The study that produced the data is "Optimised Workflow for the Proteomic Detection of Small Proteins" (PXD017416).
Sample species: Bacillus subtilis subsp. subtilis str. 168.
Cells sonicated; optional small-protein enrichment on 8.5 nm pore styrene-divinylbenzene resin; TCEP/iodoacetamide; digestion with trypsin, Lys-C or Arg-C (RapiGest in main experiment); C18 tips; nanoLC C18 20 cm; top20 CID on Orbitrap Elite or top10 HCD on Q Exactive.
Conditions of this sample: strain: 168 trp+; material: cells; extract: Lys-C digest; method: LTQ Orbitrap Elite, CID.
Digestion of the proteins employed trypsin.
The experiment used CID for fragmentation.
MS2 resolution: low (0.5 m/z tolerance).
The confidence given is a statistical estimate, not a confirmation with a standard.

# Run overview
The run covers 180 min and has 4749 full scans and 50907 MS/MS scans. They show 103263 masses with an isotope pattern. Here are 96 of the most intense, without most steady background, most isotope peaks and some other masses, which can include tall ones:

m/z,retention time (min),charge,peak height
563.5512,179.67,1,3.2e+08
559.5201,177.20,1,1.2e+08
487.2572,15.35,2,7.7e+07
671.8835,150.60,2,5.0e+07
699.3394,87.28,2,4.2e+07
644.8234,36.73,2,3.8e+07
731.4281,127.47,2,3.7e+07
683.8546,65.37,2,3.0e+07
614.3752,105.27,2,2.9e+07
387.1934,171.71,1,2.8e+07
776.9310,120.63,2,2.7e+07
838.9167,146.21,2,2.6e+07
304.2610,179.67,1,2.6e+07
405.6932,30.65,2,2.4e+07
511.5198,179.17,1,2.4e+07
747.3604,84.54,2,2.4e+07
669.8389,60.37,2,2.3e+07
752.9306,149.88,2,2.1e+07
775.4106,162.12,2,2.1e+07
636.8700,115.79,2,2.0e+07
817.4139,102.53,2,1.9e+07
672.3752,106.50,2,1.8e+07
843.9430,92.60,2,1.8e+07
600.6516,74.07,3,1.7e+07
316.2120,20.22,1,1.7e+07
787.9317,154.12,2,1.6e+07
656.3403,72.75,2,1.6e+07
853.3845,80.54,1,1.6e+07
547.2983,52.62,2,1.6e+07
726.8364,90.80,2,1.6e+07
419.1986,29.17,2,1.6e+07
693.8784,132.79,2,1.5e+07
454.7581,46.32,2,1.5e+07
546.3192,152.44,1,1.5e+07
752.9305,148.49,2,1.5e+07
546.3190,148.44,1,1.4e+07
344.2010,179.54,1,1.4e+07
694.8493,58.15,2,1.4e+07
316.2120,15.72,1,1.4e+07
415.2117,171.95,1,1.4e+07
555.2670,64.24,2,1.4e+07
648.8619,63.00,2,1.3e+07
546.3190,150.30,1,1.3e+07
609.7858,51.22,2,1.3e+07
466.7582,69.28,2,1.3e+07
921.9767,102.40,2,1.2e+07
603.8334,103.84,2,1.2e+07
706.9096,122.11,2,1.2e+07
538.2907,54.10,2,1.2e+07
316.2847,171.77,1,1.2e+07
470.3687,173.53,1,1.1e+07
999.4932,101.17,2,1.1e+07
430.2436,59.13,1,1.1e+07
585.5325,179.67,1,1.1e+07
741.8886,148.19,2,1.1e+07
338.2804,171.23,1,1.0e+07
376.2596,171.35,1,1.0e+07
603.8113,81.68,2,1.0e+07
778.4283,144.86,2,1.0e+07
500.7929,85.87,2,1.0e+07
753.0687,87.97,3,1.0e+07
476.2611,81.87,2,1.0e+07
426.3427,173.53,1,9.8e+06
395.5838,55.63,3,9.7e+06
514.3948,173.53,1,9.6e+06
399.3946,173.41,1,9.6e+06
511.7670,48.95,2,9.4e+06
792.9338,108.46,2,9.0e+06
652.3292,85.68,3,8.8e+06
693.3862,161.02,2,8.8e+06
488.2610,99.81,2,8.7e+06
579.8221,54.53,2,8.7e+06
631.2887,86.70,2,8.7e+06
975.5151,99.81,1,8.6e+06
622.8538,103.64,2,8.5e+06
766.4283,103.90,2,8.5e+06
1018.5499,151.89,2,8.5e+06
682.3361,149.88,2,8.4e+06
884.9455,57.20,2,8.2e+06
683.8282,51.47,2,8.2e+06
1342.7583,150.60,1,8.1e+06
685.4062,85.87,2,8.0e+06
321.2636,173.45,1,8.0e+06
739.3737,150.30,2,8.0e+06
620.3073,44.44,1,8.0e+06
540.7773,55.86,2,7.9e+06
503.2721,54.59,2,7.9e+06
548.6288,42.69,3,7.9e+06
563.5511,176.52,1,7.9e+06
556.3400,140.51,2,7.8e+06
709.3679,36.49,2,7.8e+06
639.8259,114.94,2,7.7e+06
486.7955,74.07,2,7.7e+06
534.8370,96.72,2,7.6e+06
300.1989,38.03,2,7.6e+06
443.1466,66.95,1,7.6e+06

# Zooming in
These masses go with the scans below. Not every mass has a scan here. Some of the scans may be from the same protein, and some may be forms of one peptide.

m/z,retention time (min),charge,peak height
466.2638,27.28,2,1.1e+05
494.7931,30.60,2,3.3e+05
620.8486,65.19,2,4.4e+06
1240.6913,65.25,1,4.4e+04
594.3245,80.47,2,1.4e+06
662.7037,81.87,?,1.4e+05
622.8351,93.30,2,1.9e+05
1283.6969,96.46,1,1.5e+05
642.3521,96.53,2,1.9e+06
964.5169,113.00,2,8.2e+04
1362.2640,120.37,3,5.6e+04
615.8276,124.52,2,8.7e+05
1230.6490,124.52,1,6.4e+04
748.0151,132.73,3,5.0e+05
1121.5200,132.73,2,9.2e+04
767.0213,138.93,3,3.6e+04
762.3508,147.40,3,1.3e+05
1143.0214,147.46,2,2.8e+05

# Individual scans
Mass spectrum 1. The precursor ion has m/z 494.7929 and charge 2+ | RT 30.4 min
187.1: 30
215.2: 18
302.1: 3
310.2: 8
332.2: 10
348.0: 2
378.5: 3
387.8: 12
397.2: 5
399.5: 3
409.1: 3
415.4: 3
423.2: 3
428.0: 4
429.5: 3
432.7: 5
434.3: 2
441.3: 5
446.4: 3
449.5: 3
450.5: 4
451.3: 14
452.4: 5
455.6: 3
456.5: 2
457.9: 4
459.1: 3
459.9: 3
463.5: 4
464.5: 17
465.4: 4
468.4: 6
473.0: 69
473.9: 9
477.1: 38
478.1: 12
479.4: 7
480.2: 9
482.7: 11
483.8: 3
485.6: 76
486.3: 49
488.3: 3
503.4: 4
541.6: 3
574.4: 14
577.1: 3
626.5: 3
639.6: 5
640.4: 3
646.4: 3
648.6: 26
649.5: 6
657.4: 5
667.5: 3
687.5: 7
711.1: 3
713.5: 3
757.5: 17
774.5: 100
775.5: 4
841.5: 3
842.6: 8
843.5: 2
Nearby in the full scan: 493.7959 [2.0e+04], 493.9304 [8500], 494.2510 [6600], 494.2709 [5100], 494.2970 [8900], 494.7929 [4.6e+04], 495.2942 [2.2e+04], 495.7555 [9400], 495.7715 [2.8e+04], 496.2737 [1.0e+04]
Leading candidate: TISLAK(carb)GQK
Confidence in the match: 0.90
From: General stress protein 16U (yceD, P80875)
Labelled peaks: y3 = 332.2; y4 = 503.4; y5 = 574.4; y6 = 687.5; y7 = 774.5; y7++ = 387.8; b2 = 215.2; b3 = 302.1; b6 = 657.4; b8 = 842.6; y7-NH3 = 757.5; b4-H2O = 397.2; b5-H2O = 468.4; a2 = 187.1; parent-H2O++ = 485.6; y7 13C = 775.5; b8 13C = 843.5

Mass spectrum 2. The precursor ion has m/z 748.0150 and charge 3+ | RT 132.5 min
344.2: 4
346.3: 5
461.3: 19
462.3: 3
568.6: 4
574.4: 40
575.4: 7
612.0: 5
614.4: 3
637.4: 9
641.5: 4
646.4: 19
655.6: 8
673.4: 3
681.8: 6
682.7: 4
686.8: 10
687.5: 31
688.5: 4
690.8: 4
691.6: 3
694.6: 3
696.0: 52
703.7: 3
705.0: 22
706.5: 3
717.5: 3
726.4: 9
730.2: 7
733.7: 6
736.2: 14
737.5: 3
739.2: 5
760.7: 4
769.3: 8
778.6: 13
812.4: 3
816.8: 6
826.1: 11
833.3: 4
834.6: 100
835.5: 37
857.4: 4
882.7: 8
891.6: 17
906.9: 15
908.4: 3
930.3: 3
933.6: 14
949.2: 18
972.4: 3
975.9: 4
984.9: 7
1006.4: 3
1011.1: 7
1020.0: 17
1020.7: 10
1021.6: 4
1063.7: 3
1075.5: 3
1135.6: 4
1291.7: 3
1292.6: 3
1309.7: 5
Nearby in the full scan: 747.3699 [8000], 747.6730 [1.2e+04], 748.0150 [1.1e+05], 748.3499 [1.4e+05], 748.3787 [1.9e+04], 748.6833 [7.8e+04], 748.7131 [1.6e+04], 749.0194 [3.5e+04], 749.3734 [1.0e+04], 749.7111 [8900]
Leading candidate: YDGGHDFDLDSSVFLLDAAGK
Confidence in the match: 0.99
From: General stress protein 16U (yceD, P80875)
Labelled peaks: y4 = 346.3; y5 = 461.3; y6 = 574.4; y7 = 687.5; y8 = 834.6; y9 = 933.6; y10 = 1020.7; y14++ = 726.4; b10 = 1135.6; b12 = 1309.7; b13++ = 705.0; b14++ = 778.6; b16++ = 891.6; b17++ = 949.2; b19++ = 1020.0; b12-H2O++ = 646.4; b13-H2O++ = 696.0; b15-H2O++ = 826.1; y5 13C = 462.3; y6 13C = 575.4; y7 13C = 688.5; y8 13C = 835.5; y10 13C = 1021.6

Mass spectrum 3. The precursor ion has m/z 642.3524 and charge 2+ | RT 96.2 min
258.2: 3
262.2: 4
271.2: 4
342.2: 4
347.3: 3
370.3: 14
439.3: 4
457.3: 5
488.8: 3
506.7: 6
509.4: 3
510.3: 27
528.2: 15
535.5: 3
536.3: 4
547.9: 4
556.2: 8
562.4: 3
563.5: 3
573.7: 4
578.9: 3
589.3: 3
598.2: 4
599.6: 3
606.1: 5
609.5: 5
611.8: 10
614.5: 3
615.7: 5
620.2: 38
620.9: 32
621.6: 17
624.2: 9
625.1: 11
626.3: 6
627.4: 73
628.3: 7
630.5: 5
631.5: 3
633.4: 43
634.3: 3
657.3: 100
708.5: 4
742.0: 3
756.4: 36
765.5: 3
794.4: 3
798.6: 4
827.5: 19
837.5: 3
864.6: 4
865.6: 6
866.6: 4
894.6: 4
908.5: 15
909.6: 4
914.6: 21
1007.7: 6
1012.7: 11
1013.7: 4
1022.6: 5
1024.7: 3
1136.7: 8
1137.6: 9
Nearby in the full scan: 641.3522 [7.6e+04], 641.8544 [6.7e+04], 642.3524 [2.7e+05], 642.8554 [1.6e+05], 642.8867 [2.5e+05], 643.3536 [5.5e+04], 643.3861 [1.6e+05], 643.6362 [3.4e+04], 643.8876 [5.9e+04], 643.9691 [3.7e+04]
Leading candidate: (carb)-VNLSAVPANIDK
Confidence in the match: 0.90
From: General stress protein 16U (yceD, P80875)
Labelled peaks: y2 = 262.2; y6 = 657.3; y7 = 756.4; y8 = 827.5; y9 = 914.6; b3 = 370.3; b4 = 457.3; b5 = 528.2; b6 = 627.4; b10 = 1022.6; b11 = 1137.6; b4-H2O = 439.3; b5-H2O = 510.3; a3 = 342.2; parent-H2O++ = 633.4; b6 13C = 628.3

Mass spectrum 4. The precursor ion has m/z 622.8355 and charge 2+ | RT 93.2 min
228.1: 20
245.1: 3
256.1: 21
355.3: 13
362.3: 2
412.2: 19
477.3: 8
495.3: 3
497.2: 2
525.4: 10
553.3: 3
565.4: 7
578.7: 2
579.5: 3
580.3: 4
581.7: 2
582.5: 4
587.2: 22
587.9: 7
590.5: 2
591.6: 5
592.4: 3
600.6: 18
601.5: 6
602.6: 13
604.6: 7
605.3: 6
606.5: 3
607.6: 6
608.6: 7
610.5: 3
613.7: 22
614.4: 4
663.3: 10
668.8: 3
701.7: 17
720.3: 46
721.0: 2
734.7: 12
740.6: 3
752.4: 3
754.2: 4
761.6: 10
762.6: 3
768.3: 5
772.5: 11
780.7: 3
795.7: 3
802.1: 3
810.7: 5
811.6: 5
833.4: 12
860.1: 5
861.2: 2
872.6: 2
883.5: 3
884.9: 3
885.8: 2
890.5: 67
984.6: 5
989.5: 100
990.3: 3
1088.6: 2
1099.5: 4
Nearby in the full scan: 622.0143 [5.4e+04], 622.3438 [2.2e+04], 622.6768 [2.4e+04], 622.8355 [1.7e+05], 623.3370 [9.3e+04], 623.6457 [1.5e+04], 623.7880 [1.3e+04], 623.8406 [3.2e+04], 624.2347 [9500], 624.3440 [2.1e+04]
Leading candidate: (cam)-VVVGLGWDTNK
Confidence in the match: 0.85
From: General stress protein 16U (yceD, P80875)
Labelled peaks: y3 = 362.3; y4 = 477.3; y5 = 663.3; y6 = 720.3; y7 = 833.4; y8 = 890.5; y9 = 989.5; y9++ = 495.3; y10 = 1088.6; b2 = 256.1; b3 = 355.3; b4 = 412.2; b5 = 525.4; b8 = 883.5; b9 = 984.6; a2 = 228.1; parent-H2O++ = 613.7

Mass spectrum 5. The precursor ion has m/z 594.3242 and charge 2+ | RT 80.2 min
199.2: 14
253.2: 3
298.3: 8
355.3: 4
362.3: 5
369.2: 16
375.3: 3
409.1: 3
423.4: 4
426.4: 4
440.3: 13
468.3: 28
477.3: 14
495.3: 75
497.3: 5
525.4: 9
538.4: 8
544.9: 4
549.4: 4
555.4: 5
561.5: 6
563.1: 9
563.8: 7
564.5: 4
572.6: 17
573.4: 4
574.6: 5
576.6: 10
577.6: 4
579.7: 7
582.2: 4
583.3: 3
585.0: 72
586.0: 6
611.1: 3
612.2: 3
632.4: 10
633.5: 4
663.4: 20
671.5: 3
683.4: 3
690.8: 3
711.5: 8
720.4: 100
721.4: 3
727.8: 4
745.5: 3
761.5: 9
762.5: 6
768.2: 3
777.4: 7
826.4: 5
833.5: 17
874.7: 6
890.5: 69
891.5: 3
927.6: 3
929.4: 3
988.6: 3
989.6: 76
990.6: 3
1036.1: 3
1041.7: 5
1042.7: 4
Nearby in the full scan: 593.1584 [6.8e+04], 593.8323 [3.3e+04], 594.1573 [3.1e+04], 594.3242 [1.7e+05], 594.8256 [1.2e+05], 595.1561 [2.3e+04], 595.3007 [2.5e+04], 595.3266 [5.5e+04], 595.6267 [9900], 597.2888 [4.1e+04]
Relative to scan 4, the neutral mass is about 57.02 Da lighter. Recurring here: that scan's y3, y4, y5, y6, y7, y8, y9 and y9++. Moved by the same mass: scan 4's b2 to 199.2, b3 to 298.3, b4 to 355.3, b5 to 468.3, b8 to 826.4.
Leading candidate: VVVGLGWDTNK
Confidence in the match: 0.99
From: General stress protein 16U (yceD, P80875)
Labelled peaks: y3 = 362.3; y4 = 477.3; y5 = 663.4; y6 = 720.4; y7 = 833.5; y8 = 890.5; y9 = 989.6; y9++ = 495.3; y10++ = 544.9; b2 = 199.2; b3 = 298.3; b4 = 355.3; b5 = 468.3; b6 = 525.4; b7 = 711.5; b8 = 826.4; b9 = 927.6; b10 = 1041.7; a5 = 440.3; parent-H2O++ = 585.0; y6 13C = 721.4; y8 13C = 891.5; y9 13C = 990.6; b10 13C = 1042.7

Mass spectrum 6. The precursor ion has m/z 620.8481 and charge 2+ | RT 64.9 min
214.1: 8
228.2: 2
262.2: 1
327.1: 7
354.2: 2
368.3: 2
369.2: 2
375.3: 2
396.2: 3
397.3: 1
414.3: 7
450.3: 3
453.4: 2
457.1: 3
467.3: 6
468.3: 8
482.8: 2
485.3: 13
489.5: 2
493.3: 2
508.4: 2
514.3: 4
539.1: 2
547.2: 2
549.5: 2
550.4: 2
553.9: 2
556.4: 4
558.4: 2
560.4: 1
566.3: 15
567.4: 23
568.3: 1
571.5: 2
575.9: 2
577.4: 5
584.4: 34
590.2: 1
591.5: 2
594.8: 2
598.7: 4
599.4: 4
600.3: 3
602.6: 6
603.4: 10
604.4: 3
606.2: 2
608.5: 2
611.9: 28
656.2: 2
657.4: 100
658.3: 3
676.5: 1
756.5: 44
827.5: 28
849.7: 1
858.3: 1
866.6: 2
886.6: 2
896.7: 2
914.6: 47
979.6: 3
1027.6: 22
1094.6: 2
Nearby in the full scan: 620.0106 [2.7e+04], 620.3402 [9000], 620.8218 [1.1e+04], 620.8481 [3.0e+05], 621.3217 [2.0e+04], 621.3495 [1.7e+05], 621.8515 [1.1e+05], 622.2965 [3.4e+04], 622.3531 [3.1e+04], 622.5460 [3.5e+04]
Compared with scan 3, this peptide measures about 43.01 Da lighter. The peaks in common include that scan's y2, y6, y7, y8 and y9. Moved by the same mass: that scan's b3 to 327.1, b4 to 414.3, b5 to 485.3, b6 to 584.4, b10 to 979.6.
Leading candidate: VNLSAVPANIDK
Confidence in the match: 0.99
From: General stress protein 16U (yceD, P80875)
Labelled peaks: y2 = 262.2; y3 = 375.3; y6 = 657.4; y7 = 756.5; y8 = 827.5; y9 = 914.6; y10 = 1027.6; y10++ = 514.3; y11++ = 571.5; b2 = 214.1; b3 = 327.1; b4 = 414.3; b5 = 485.3; b6 = 584.4; b10 = 979.6; b11 = 1094.6; b4-H2O = 396.2; b5-H2O = 467.3; b5-NH3 = 468.3; b6-H2O = 566.3; b6-NH3 = 567.4; a6 = 556.4; parent-H2O++ = 611.9; b6-NH3 13C = 568.3; y6 13C = 658.3

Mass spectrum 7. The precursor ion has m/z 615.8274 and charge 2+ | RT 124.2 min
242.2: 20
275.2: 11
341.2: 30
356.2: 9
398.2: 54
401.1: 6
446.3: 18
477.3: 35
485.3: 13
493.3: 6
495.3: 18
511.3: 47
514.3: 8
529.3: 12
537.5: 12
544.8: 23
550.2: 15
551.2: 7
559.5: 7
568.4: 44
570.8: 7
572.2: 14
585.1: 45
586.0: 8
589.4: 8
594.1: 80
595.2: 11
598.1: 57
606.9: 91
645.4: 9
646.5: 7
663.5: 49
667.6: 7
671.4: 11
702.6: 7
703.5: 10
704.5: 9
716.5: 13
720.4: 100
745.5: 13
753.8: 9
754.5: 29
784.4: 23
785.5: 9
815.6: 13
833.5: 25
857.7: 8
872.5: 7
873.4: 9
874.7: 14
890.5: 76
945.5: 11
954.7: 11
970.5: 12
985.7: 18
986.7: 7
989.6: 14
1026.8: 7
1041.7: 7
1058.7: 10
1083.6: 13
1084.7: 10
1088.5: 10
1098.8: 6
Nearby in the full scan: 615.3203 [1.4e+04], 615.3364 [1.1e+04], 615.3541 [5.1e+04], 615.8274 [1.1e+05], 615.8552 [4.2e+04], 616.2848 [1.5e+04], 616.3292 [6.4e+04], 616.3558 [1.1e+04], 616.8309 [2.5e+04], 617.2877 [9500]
Against scan 4, this peptide measures about 14.02 Da lighter. Shared peaks include scan 4's y4, y5, y6, y7, y8, y9, y9++ and y10. Shifted by that mass: scan 4's b2 to 242.2, b3 to 341.2, b4 to 398.2, b5 to 511.3, b9 to 970.5.
Leading candidate: (carb)-VVVGLGWDTNK
Confidence in the match: 0.90
From: General stress protein 16U (yceD, P80875)
Labelled peaks: y4 = 477.3; y5 = 663.5; y6 = 720.4; y7 = 833.5; y8 = 890.5; y9 = 989.6; y9++ = 495.3; y10 = 1088.5; y10++ = 544.8; b2 = 242.2; b3 = 341.2; b4 = 398.2; b5 = 511.3; b6 = 568.4; b7 = 754.5; b9 = 970.5; y8-H2O = 872.5; y8-NH3 = 873.4; b5-H2O = 493.3; parent-H2O++ = 606.9

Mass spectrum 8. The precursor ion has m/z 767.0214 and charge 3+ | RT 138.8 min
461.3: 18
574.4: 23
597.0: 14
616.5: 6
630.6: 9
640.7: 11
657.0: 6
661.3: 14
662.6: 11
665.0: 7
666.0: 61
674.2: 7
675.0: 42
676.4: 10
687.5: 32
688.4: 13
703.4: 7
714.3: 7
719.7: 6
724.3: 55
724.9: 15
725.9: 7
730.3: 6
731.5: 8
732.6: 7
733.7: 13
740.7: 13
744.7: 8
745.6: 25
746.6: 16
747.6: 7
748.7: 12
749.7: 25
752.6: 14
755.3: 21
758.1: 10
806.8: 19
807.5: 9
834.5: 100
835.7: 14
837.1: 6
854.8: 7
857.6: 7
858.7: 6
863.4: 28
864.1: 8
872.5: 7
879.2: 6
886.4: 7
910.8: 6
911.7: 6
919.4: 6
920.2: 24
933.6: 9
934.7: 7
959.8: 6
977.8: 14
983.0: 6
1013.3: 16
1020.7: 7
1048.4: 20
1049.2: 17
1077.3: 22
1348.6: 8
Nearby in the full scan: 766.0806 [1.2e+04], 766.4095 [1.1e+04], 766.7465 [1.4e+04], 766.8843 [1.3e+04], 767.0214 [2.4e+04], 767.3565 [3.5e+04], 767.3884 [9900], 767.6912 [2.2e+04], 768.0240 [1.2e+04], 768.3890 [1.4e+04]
Leading candidate: (cam)-YDGGHDFDLDSSVFLLDAAGK
Confidence in the match: 0.50
Not ruled out: YDGGH(cam)DFDLDSSVFLLDAAGK (confidence 0.10)
Localization is not certain.
From: General stress protein 16U (yceD, P80875), if the peptide is right
Labelled peaks for the leading candidate: y5 = 461.3; y6 = 574.4; y7 = 687.5; y8 = 834.5; y9 = 933.6; y10 = 1020.7; b10++ = 597.0; b11++ = 640.7; b13++ = 733.7; b14++ = 806.8; b15++ = 863.4; b16++ = 920.2; b17++ = 977.8; b18++ = 1013.3; b19++ = 1048.4; b12-H2O = 1348.6; b12-H2O++ = 675.0; b13-H2O++ = 724.3; b20++ or b9 = 1077.3; y7 13C = 688.4; y8 13C = 835.7

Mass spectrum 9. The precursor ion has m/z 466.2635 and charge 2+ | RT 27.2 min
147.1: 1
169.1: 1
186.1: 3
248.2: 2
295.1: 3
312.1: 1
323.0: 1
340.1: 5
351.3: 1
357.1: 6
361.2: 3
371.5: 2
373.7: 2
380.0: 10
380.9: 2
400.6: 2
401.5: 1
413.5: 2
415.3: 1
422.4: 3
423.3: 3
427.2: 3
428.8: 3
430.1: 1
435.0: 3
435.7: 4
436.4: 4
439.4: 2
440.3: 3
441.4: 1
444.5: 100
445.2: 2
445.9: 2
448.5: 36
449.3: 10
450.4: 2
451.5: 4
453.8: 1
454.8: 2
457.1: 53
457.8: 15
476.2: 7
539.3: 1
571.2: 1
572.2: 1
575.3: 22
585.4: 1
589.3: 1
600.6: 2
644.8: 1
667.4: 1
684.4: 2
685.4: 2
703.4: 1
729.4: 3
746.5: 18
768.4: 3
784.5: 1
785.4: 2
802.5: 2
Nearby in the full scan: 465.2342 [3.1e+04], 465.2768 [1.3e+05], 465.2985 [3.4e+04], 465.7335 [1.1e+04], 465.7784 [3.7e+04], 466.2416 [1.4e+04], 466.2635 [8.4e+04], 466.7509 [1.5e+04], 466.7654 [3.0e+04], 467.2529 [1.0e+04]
Leading candidate: GQK(carb)VDLTK
Confidence in the match: 0.90
From: General stress protein 16U (yceD, P80875)
Labelled peaks: y2 = 248.2; y3 = 361.2; y4 = 476.2; y5 = 575.3; y6 = 746.5; y6++ = 373.7; b2 = 186.1; b3 = 357.1; y6-NH3 = 729.4; b3-NH3 = 340.1; b7-NH3 = 768.4; parent-H2O++ = 457.1

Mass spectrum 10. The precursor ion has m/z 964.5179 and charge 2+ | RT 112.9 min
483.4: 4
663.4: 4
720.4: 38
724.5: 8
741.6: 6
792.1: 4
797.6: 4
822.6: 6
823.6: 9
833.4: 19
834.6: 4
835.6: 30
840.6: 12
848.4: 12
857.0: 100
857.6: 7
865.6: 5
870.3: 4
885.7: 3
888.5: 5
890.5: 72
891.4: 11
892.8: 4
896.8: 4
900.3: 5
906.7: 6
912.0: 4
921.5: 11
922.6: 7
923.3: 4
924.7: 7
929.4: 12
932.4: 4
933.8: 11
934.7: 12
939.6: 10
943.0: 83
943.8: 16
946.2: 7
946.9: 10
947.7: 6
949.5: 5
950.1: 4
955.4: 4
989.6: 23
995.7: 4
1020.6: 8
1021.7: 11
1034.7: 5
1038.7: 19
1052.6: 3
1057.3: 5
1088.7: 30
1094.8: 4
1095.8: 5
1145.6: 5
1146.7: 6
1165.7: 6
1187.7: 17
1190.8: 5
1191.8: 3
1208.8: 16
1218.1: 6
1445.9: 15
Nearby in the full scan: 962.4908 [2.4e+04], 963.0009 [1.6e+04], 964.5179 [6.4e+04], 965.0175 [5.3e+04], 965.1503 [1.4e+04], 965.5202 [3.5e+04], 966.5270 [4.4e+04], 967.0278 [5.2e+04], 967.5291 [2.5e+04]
Relative to scan 7, this peptide measures about 697.38 Da heavier. Recurring here: scan 7's y5, y6, y7, y8, y9 and y10. Shifted by that mass: scan 7's b2 to 939.6 (b9 here), b3 to 1038.7 (b10 here), b4 to 1095.8 (b11 here), b5 to 1208.8 (b12 here).
Leading candidate: TNPGLSK(carb)VVVGLGWDTNK
Confidence in the match: 0.90
From: General stress protein 16U (yceD, P80875)
Labelled peaks: y5 = 663.4; y6 = 720.4; y7 = 833.4; y8 = 890.5; y9 = 989.6; y10 = 1088.7; y11 = 1187.7; y13 = 1445.9; y16++ = 857.0; b5 = 483.4; b7 = 741.6; b8 = 840.6; b9 = 939.6; b10 = 1038.7; b11 = 1095.8; b12 = 1208.8; b7-NH3 = 724.5; b8-H2O = 822.6; b8-NH3 = 823.6; b10-H2O = 1020.6; b10-NH3 = 1021.7; b12-H2O = 1190.8; y7 13C = 834.6; y8 13C = 891.4

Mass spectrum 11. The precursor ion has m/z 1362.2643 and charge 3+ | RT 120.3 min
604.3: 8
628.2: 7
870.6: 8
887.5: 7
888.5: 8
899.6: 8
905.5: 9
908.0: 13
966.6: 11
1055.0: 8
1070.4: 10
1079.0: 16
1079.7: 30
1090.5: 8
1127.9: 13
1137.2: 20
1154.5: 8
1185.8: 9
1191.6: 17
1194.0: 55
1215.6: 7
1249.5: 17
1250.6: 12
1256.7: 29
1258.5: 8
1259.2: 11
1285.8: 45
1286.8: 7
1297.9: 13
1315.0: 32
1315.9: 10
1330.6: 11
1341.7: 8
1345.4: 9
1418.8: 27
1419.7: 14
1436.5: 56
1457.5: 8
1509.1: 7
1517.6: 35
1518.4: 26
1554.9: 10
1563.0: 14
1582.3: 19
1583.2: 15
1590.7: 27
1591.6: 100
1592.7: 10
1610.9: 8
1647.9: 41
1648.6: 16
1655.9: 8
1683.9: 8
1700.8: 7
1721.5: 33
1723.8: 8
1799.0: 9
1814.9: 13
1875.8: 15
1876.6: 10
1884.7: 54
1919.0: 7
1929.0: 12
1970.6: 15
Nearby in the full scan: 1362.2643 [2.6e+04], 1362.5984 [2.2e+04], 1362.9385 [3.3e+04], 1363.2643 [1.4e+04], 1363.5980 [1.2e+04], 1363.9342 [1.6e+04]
Leading candidate: C(cam)ASPNDFIFYNQLEGGN(deam)GSVVHSGDNLTGAGEGDDENVK
Confidence in the match: 0.60
Not ruled out: C(cam)ASPNDFIFYN(deam)QLEGGNGSVVHSGDNLTGAGEGDDENVK (confidence 0.10)
Localization is not certain.
From: General stress protein 16U (yceD, P80875), if the peptide is right
Labelled peaks for the leading candidate: y5 = 604.3; y11 = 1090.5; y12 = 1191.6; y14 = 1418.8; y18 = 1814.9; y22++ = 1079.0; y26++ = 1258.5; y27++ = 1315.0; y30++ = 1517.6; b10 = 1215.6; b12 = 1457.5; b17 = 1929.0; b33++ = 1683.9; b35++ = 1799.0; b6-NH3 = 628.2; y8 or b8 = 905.5; y14 13C = 1419.7

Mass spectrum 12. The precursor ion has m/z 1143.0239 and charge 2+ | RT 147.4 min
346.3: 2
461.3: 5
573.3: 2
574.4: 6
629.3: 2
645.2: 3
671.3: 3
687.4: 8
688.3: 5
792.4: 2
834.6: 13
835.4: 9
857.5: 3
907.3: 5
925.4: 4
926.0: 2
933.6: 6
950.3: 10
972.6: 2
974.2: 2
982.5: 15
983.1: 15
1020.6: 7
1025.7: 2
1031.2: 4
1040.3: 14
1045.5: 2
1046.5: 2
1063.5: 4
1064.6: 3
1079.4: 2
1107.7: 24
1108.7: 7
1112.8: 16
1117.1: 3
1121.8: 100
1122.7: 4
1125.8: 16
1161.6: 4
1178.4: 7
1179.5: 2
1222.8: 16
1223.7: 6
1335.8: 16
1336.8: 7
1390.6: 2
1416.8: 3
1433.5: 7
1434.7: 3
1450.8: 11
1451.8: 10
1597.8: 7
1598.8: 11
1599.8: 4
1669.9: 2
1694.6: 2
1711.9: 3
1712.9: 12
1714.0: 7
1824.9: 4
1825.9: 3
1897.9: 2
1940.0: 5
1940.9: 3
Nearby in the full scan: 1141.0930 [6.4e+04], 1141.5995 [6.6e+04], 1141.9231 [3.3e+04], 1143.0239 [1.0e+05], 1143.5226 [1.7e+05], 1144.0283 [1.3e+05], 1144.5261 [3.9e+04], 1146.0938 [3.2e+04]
Compared with scan 2, the neutral mass is about 43.01 Da heavier. The peaks in common include that scan's y4, y5, y6, y7, y8, y9 and y10. Moved by the same mass: that scan's b10 to 1178.4.
Leading candidate: (carb)-YDGGHDFDLDSSVFLLDAAGK
Confidence in the match: 0.85
From: General stress protein 16U (yceD, P80875)
Labelled peaks: y4 = 346.3; y5 = 461.3; y6 = 574.4; y7 = 687.4; y8 = 834.6; y9 = 933.6; y10 = 1020.6; y11 = 1107.7; y12 = 1222.8; y13 = 1335.8; y14 = 1450.8; y15 = 1597.8; y16 = 1712.9; y17++ = 925.4; y19++ = 982.5; y20++ = 1040.3; b5 = 573.3; b6 = 688.3; b8 = 950.3; b9 = 1063.5; b10 = 1178.4; b14 = 1598.8; b15 = 1711.9; b16 = 1824.9; b17 = 1940.0; b6-NH3 = 671.3; b9-H2O = 1045.5; b9-NH3 = 1046.5; b9 13C = 1064.6; y11 13C = 1108.7; b10 13C = 1179.5; y12 13C = 1223.7; y13 13C = 1336.8; y14 13C = 1451.8; b14 13C = 1599.8; y16 13C = 1714.0; b16 13C = 1825.9; b17 13C = 1940.9

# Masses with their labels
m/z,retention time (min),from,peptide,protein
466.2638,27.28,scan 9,GQK(carb)VDLTK,yceD
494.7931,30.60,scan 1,TISLAK(carb)GQK,yceD
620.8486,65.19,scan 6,VNLSAVPANIDK,yceD
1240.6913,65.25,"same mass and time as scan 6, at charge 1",VNLSAVPANIDK,yceD
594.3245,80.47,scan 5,VVVGLGWDTNK,yceD
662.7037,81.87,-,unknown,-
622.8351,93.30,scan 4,(cam)-VVVGLGWDTNK,yceD
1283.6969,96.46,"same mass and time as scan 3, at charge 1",(carb)-VNLSAVPANIDK,yceD
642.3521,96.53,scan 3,(carb)-VNLSAVPANIDK,yceD
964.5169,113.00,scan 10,TNPGLSK(carb)VVVGLGWDTNK,yceD
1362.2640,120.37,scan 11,C(cam)ASPNDFIFYNQLEGGN(deam)GSVVHSGDNLTGAGEGDDENVK (uncertain),"yceD, if the peptide is right"
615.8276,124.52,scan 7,(carb)-VVVGLGWDTNK,yceD
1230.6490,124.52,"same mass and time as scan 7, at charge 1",(carb)-VVVGLGWDTNK,yceD
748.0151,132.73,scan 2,YDGGHDFDLDSSVFLLDAAGK,yceD
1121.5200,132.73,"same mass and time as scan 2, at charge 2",YDGGHDFDLDSSVFLLDAAGK,yceD
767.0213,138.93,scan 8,(cam)-YDGGHDFDLDSSVFLLDAAGK (only a guess),"yceD, if the peptide is right"
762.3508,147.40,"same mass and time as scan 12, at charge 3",(carb)-YDGGHDFDLDSSVFLLDAAGK,yceD
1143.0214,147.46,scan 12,(carb)-YDGGHDFDLDSSVFLLDAAGK,yceD

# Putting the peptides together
- Scans 1, 2, 3, 4, 5, 6, 7, 9, 10 and 12: 6 peptides of General stress protein 16U (yceD, P80875). These scans cover residues 2-54 and 94-105 of its 193 residues. Scans 8 and 11 may belong here too.